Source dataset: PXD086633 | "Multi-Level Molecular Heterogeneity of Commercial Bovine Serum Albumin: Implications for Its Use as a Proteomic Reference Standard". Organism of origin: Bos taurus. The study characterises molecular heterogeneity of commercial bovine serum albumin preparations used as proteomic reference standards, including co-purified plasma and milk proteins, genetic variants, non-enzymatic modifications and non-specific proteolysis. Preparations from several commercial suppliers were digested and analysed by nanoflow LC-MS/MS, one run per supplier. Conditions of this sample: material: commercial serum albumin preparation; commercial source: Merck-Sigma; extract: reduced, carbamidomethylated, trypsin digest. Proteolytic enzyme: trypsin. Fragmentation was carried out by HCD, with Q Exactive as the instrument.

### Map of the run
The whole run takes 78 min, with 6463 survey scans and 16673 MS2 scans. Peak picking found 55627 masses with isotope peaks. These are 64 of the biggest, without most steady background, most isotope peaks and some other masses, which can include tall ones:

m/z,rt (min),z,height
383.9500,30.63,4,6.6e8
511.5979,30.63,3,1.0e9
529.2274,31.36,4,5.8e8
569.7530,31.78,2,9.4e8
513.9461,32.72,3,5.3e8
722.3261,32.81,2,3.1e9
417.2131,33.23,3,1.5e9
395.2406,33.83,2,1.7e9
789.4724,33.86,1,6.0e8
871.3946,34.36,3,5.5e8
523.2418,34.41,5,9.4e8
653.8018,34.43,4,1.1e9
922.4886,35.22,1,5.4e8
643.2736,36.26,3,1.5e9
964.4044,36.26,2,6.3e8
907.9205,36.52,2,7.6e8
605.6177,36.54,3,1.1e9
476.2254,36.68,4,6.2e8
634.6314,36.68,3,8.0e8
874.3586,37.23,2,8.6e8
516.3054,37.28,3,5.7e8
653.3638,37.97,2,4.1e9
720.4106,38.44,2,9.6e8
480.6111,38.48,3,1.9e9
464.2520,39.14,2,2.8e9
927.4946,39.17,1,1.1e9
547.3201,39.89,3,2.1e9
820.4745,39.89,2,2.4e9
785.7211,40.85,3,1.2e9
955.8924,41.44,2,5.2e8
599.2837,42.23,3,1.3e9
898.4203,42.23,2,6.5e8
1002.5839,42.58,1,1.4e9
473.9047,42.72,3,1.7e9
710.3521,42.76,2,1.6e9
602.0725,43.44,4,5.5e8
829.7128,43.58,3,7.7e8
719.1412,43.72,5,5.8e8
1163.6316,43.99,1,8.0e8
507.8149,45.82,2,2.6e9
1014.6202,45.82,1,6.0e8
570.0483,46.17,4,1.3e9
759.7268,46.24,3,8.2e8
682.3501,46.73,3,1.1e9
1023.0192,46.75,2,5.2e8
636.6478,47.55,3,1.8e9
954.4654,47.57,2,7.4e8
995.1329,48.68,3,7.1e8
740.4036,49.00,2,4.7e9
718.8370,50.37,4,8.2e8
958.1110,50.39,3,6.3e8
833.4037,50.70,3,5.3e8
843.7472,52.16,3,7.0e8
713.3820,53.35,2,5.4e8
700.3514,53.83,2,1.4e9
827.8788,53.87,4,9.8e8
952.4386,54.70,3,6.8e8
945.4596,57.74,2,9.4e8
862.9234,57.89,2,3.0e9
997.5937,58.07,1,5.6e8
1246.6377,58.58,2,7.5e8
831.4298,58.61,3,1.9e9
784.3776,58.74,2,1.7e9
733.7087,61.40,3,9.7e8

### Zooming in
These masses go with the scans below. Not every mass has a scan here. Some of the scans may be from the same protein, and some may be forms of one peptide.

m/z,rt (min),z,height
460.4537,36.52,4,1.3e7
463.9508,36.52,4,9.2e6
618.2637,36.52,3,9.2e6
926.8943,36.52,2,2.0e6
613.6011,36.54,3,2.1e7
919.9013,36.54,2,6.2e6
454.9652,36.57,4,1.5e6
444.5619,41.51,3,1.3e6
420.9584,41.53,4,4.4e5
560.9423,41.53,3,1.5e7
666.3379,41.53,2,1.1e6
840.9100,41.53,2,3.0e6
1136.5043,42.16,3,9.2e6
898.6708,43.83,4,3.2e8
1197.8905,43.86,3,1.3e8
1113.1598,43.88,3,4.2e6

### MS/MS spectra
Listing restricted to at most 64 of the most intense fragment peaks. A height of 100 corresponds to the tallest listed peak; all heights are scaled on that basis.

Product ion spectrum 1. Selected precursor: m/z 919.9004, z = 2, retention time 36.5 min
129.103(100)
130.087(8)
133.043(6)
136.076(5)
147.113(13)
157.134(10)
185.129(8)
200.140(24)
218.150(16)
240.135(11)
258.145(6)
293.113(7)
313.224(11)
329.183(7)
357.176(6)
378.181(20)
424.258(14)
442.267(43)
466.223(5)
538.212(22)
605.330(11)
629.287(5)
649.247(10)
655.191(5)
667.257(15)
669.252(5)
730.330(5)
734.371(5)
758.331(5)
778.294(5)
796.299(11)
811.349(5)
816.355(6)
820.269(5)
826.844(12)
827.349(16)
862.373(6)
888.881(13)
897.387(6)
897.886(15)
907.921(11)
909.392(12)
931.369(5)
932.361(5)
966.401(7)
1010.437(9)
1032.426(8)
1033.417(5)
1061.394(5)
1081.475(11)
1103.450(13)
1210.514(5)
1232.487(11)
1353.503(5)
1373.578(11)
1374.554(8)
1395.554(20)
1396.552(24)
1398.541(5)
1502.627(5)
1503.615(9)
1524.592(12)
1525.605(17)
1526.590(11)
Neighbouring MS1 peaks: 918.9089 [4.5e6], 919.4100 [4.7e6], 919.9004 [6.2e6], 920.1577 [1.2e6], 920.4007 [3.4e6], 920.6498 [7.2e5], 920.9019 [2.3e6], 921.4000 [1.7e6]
Labelled peaks: y1 +K = 147.113, y2 +A = 218.150, y3 +C(cam) = 378.181, y4 +C(cam) = 538.212, y5 +E = 667.257, y6 +E = 796.299, y7 +L = 909.392, y8 +T = 1010.437, y9 +A = 1081.475, y10 +E = 1210.514, y11 +Y = 1373.578, y12 +E(al) = 1526.590, b2 +LA = 185.129, b3 +K = 313.224, b4 +E(al) = 466.223, b5 +Y = 629.287, b6 +E = 758.331, y1-H2O = 129.103, y1-NH3 = 130.087, y2-H2O = 200.140, y5-H2O = 649.247, y6-H2O = 778.294, b7-H2O = 811.349, a2 = 157.134, imm C(cam) = 133.043, imm Y = 136.076
Proposed sequence: LAKEYEATLEEC(cam)C(cam)AK + an aluminium ion in place of three protons (+23.958 Da) (site open)
Reliability: 0.90

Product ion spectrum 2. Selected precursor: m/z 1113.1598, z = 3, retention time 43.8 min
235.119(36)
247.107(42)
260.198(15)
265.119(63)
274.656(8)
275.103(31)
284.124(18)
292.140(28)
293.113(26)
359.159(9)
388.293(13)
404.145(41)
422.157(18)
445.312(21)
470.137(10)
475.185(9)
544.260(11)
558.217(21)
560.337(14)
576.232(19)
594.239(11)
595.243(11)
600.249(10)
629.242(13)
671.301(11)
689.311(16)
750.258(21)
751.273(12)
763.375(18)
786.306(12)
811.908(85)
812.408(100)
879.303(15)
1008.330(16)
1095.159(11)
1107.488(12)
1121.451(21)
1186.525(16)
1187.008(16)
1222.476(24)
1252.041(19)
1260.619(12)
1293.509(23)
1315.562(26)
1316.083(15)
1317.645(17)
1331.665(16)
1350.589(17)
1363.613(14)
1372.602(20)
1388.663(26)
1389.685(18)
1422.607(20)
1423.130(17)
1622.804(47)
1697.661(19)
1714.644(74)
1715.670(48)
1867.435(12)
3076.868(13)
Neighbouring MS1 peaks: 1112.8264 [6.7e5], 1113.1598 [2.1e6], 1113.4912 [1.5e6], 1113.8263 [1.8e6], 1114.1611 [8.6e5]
Labelled peaks: no assignments
Proposed sequence: unknown

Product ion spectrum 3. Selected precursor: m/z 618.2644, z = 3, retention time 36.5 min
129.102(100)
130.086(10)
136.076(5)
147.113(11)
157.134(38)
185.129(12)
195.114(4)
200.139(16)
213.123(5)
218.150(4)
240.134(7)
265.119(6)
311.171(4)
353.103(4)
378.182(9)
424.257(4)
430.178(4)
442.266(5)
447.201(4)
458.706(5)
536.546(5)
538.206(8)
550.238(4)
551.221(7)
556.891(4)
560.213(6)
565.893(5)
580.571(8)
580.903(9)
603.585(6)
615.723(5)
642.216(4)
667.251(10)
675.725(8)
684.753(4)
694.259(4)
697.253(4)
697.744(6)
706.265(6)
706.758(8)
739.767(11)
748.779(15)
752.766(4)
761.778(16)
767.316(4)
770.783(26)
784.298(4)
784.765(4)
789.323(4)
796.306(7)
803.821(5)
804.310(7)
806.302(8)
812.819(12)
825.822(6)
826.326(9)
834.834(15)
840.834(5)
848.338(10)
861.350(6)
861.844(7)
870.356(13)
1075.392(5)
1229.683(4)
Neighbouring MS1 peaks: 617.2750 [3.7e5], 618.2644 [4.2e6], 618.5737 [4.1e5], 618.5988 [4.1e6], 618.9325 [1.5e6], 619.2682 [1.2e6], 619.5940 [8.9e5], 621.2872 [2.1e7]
Relative to scan 1, the neutral mass is about 13.99 Da heavier. Recurring here: scan 1's b2, y1, y2, y3, y4, y5 and y6.
Labelled peaks: y1 +K = 147.113, y2 +A = 218.150, y3 +C(cam) = 378.182, y4 +C(cam) = 538.206, y5 +E = 667.251, y6 +E = 796.306, y11++ = 706.265, y12++ +E = 770.783, y13++ +K = 834.834, y13+++ = 556.891, y14++ +A = 870.356, y14+++ = 580.571, b2 +LA = 185.129, b4 +KE = 442.266, y1-H2O = 129.102, y1-NH3 = 130.086, y2-H2O = 200.139, y10-H2O++ = 615.723, y11-H2O++ = 697.253, y11-NH3++ = 697.744, y12-H2O++ = 761.778, y13-H2O++ = 825.822, y14-H2O++ = 861.350, y14-NH3++ = 861.844, b4-H2O = 424.257, b4-NH3++ = 213.123, b7-NH3 = 826.326, a2 = 157.134, imm Y = 136.076, y14+++ isotope = 580.903
Proposed sequence: LAKEYEATLEEC(cam)C(cam)AK with a calcium ion in place of two protons (+37.947 Da) (unlocalised)
Reliability: 0.90

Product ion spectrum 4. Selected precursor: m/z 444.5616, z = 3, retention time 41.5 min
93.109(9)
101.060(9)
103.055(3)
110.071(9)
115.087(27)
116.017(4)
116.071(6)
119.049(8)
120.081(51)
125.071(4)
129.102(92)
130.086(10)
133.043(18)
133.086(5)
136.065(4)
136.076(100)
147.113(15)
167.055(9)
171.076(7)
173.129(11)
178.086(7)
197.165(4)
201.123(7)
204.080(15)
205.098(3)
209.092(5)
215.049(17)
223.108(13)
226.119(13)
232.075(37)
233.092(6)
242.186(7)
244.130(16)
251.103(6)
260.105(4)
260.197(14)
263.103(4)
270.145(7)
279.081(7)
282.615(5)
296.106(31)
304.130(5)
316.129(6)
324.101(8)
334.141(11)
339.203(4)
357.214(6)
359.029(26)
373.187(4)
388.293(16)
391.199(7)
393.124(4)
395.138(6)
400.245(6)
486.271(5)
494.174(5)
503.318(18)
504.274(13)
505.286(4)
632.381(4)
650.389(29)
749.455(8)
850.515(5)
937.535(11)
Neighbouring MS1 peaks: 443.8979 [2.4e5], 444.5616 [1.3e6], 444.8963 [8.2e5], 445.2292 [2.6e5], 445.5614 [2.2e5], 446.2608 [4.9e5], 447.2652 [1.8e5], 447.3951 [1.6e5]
Labelled peaks: y1 +K = 147.113, y2 +L = 260.197, y3 +K = 388.293, y4 +D = 503.318, y5 +F = 650.389, y6 +V = 749.455, y8 +ST = 937.535, b2 +AC(cam) = 232.075, b3 +Y = 395.138, y1-H2O = 129.102, y1-NH3 = 130.086, y2-H2O = 242.186, y5-H2O = 632.381, a2 = 204.080, internal TV-CO = 173.129, internal TV = 201.123, internal YS-CO = 223.108, internal YS-H2O = 233.092, internal DK = 244.130, internal YS = 251.103, internal FD = 263.103, internal C(cam)Y-CO = 296.106, internal C(cam)Y = 324.101, internal DKL = 357.214, internal FDK = 391.199, imm F = 120.081, imm C(cam) = 133.043, imm Y = 136.076
Proposed sequence: AC(cam)YSTVFDKLK
Reliability: 0.99

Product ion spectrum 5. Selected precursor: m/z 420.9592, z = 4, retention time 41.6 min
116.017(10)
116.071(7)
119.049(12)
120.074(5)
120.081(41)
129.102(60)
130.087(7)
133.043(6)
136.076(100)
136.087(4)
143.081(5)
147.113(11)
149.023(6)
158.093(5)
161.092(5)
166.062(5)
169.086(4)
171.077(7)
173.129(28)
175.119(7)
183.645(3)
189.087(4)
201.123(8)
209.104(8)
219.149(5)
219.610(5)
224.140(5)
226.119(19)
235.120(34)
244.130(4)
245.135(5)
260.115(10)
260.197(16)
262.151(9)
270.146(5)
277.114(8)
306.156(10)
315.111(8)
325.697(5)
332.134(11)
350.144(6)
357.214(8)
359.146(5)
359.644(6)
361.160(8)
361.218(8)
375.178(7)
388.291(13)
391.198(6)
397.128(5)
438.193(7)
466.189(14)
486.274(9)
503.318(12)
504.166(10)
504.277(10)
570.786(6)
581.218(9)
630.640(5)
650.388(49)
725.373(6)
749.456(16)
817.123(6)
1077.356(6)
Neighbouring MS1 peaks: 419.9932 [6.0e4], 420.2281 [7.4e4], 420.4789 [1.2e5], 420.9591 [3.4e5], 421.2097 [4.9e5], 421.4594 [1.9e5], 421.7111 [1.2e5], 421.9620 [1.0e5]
Against scan 4, the neutral mass is about 349.14 Da heavier. The two peak together, so the shorter may have broken off the longer in the ion source. Shared peaks include scan 4's y1, y2, y3, y4, y5 and y6. Shifted by that mass: scan 4's b2 to 581.218 (b5 here).
Labelled peaks: y1 +K = 147.113, y2 +L = 260.197, y3 +K = 388.291, y4 +D = 503.318, y5 +F = 650.388, y5++ = 325.697, y6 +V = 749.456, b3 +DPH = 350.144, b5 +AC(cam) = 581.218, y1-H2O = 129.102, y1-NH3 = 130.087, b3-H2O = 332.134, internal PHA = 306.156, internal DKL = 357.214, internal FDK = 391.198, internal PHAC(cam) = 466.189, imm F = 120.081, imm C(cam) = 133.043, imm Y = 136.076
Proposed sequence: DPHAC(cam)YSTVFDKLK
Reliability: 0.99

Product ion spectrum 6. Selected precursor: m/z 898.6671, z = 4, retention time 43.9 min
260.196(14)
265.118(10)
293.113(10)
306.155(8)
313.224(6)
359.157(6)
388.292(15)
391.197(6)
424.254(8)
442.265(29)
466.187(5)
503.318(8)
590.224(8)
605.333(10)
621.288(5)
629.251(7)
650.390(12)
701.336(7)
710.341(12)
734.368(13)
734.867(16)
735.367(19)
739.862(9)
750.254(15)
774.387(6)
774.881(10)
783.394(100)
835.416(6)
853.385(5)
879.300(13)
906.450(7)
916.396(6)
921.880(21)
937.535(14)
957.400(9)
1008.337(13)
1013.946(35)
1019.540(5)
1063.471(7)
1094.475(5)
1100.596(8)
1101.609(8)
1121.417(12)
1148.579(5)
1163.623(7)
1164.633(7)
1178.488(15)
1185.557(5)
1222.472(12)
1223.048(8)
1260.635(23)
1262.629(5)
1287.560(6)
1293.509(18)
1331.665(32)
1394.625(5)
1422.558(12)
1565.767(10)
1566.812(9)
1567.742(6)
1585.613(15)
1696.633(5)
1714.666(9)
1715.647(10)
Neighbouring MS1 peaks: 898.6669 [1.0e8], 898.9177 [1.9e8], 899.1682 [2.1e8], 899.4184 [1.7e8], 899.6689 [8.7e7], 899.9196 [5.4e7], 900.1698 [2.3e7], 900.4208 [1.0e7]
Compared with scan 5, the neutral mass is about 1910.83 Da heavier. Shared peaks include scan 5's y2, y3, y4 and y5.
Labelled peaks: y2 +LK = 260.196, y3 +K = 388.292, y4 +D = 503.318, y5 +F = 650.390, y8 +STV = 937.535, y9 +Y = 1100.596, y10 +C(cam) = 1260.635, y11 +A = 1331.665, y12++ +H = 734.867, y13 +P = 1565.767, y13++ = 783.394, b3 +LAK = 313.224, b4 +E = 442.265, b5 +Y = 605.333, b6 +E = 734.368, b8 +AT = 906.450, b9 +L = 1019.540, b10 +E = 1148.579, b17++ = 1013.946, y13-H2O++ = 774.387, y13-NH3++ = 774.881, b4-H2O = 424.254, internal EY-CO = 265.118, internal EY = 293.113, internal PHA = 306.155, internal KDD = 359.157, internal FDK = 391.197, internal PHAC(cam) = 466.187, internal PHAC(cam)Y = 629.251, y12++ isotope = 735.367, y9 isotope = 1101.609
Proposed sequence: LAKEYEATLEEC(cam)C(cam)AKDDPHAC(cam)YSTVFDKLK
Reliability: 0.99

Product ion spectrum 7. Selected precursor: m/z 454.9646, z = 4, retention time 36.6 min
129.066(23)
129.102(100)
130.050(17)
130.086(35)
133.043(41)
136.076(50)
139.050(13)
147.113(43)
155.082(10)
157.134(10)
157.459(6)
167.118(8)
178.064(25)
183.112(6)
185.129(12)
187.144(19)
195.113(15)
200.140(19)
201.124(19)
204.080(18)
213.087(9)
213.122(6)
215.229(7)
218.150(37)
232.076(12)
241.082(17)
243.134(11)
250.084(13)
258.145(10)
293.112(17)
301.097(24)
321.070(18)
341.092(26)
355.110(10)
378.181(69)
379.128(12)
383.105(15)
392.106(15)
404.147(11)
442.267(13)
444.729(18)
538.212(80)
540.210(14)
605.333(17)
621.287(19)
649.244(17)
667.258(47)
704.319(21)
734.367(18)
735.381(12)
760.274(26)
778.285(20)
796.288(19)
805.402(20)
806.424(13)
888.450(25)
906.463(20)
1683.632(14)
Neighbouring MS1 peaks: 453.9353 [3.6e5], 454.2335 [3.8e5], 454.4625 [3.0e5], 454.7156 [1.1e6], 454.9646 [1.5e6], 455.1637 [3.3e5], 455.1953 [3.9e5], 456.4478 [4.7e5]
Labelled peaks: y1 +K = 147.113, y2 +A = 218.150, y3 +C(cam) = 378.181, y4 +C(cam) = 538.212, y5 +E = 667.258, y6 +E = 796.288, b2 +LA = 185.129, b4 +KE = 442.267, b5 +Y = 605.333, b6 +E = 734.367, b7 +A = 805.402, b8 +T = 906.463, y1-H2O = 129.102, y1-NH3 = 130.086, y2-H2O = 200.140, y2-NH3 = 201.124, y5-H2O = 649.244, y6-H2O = 778.285, b2-H2O = 167.118, b4-NH3++ = 213.122, b8-H2O = 888.450, b8-H2O++ = 444.729, a2 = 157.134, internal C(cam)A-CO = 204.080, internal C(cam)A = 232.076, internal LE = 243.134, internal KE = 258.145, internal EY = 293.112, internal C(cam)C(cam) = 321.070, internal C(cam)C(cam)A = 392.106, imm C(cam) = 133.043, imm Y = 136.076
Proposed sequence: LAKEYEATLEEC(cam)C(cam)AK with an M+2 precursor
Reliability: 0.99

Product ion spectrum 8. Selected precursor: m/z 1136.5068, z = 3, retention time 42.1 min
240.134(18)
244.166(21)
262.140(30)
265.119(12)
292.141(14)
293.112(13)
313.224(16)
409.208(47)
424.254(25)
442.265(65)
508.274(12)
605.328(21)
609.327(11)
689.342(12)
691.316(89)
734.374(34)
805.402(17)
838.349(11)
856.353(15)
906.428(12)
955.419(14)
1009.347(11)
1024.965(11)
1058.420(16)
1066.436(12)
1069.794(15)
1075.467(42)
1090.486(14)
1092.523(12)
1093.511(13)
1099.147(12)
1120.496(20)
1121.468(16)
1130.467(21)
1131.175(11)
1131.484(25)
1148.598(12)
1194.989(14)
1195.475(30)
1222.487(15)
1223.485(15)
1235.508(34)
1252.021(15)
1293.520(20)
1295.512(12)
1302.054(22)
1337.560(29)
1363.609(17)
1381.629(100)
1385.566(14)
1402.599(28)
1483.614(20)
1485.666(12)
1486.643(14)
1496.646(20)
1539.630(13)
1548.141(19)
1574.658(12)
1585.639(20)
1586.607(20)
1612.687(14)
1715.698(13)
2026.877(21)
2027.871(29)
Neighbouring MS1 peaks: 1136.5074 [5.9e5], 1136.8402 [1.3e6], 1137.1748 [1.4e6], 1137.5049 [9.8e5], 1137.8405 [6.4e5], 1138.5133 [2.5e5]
Compared with scan 6, this peptide measures about 184.14 Da lighter. The peaks in common include scan 6's b3, b4, b5, b6 and b10. Moved by the same mass, divided by the ion's charge: scan 6's y13 to 1381.629 (y11 here), y13++ to 691.316 (y11++ here).
Labelled peaks: y2 +DK = 262.140, y3 +F = 409.208, y4 +V = 508.274, y5 +T = 609.327, y9 = 1090.486, y11 +PH(cam) = 1381.629, y11++ = 691.316, y12 +D = 1496.646, y18++ = 1130.467, y19++ +E = 1194.989, y21++ +TL = 1302.054, y22++ +A = 1337.560, y24++ +YE = 1483.614, y25++ +E = 1548.141, b3 +LAK = 313.224, b4 +E = 442.265, b5 +Y = 605.328, b6 +E = 734.374, b7 +A = 805.402, b10 +TLE = 1148.598, b17 = 2026.877, y11-H2O = 1363.609, y18-H2O++ = 1121.468, y21-NH3++ = 1293.520, y25-NH3++ = 1539.630, b4-H2O = 424.254, internal EY-CO = 265.119, internal PH(cam) = 292.141, internal EY = 293.112, b17 isotope = 2027.871
Proposed sequence: LAKEYEATLEEC(cam)C(cam)AKDDPH(cam)AC(cam)YSTVFDK
Reliability: 0.75
Other candidates: none of these (0.25)

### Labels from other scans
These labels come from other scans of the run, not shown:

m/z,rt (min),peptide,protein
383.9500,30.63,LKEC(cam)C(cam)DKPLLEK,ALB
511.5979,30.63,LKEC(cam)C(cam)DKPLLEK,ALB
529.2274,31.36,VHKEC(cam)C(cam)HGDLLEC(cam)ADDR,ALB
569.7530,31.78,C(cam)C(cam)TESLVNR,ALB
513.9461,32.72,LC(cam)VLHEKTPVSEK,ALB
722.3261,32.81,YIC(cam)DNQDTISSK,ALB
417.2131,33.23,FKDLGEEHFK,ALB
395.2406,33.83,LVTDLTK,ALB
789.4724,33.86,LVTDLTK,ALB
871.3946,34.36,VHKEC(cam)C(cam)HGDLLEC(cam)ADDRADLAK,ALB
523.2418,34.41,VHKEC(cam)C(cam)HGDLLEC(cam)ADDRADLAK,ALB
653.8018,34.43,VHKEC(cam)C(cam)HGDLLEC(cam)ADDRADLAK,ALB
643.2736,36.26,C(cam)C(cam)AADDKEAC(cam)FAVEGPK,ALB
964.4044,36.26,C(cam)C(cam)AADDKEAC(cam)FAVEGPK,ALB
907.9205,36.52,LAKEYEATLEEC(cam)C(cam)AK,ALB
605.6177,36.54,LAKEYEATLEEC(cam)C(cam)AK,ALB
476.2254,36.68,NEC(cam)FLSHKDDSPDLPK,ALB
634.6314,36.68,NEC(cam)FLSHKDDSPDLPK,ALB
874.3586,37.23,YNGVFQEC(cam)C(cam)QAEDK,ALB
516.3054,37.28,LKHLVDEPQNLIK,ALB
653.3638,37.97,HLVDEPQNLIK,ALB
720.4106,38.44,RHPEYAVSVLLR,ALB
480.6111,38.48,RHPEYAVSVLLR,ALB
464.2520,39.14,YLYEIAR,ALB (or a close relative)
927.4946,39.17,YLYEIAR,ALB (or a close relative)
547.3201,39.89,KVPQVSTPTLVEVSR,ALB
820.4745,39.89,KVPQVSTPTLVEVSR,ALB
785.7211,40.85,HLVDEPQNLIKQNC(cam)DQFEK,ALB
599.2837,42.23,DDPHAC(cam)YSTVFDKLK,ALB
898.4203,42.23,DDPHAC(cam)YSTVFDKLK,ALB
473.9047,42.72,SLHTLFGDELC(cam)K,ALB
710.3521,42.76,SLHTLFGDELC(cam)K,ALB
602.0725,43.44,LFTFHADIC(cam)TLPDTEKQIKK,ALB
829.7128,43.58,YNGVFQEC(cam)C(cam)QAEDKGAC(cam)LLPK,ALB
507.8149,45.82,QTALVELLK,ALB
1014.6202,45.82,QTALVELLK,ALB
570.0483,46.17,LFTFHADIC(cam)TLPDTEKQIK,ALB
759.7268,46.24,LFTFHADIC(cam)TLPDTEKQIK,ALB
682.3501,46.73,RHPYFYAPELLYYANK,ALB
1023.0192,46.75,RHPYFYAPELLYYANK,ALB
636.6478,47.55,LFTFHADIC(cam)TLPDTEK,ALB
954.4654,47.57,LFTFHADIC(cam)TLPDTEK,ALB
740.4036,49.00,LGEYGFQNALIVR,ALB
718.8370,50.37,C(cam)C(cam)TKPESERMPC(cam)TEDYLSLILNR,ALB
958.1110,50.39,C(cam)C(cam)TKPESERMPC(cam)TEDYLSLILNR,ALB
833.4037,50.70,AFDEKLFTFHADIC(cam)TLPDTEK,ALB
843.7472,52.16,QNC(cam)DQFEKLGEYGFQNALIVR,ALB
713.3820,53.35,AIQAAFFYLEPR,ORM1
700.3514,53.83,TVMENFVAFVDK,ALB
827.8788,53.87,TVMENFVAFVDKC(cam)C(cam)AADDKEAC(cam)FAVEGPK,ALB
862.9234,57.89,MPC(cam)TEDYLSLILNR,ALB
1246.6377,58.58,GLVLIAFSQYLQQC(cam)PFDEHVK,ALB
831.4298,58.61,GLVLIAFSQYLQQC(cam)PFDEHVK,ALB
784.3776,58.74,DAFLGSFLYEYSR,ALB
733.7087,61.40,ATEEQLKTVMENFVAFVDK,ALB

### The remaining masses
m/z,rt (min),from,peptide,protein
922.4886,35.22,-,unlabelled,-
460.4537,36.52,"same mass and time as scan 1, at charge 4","LAKEYEATLEEC(cam)C(cam)AK, carrying an aluminium ion in place of three protons (+23.958 Da) at an undetermined site",ALB
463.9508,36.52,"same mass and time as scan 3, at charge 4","LAKEYEATLEEC(cam)C(cam)AK and a calcium ion in place of two protons (+37.947 Da), position not fixed by the fragments",ALB
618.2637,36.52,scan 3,LAKEYEATLEEC(cam)C(cam)AK + a calcium ion in place of two protons (+37.947 Da) (site open),ALB
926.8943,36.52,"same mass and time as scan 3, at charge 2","LAKEYEATLEEC(cam)C(cam)AK plus a calcium ion in place of two protons (+37.947 Da), site not determined",ALB
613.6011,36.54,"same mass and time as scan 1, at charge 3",LAKEYEATLEEC(cam)C(cam)AK with an aluminium ion in place of three protons (+23.958 Da) (unlocalised),ALB
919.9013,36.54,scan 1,LAKEYEATLEEC(cam)C(cam)AK + an aluminium ion in place of three protons (+23.958 Da) (site open),ALB
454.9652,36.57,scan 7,LAKEYEATLEEC(cam)C(cam)AK with an M+2 precursor,ALB
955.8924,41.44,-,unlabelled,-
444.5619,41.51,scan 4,AC(cam)YSTVFDKLK,ALB
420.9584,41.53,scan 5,DPHAC(cam)YSTVFDKLK,ALB
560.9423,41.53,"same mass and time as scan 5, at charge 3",DPHAC(cam)YSTVFDKLK,ALB
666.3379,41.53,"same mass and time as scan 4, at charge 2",AC(cam)YSTVFDKLK,ALB
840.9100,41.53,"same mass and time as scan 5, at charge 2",DPHAC(cam)YSTVFDKLK,ALB
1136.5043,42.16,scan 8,LAKEYEATLEEC(cam)C(cam)AKDDPH(cam)AC(cam)YSTVFDK (uncertain),"ALB, if the peptide is right"
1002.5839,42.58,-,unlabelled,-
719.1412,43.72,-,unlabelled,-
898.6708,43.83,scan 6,LAKEYEATLEEC(cam)C(cam)AKDDPHAC(cam)YSTVFDKLK,ALB
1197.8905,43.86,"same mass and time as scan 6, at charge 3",LAKEYEATLEEC(cam)C(cam)AKDDPHAC(cam)YSTVFDKLK,ALB
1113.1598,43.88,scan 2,unlabelled,-
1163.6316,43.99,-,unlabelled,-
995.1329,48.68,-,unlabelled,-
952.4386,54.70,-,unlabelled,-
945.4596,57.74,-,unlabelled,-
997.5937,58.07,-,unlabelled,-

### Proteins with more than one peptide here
- Scans 1, 3, 4, 5, 6 and 7: 4 peptides of Albumin (ALB, P02769). These scans cover residues 372-401 of its 607 residues. Scan 8 may belong here too.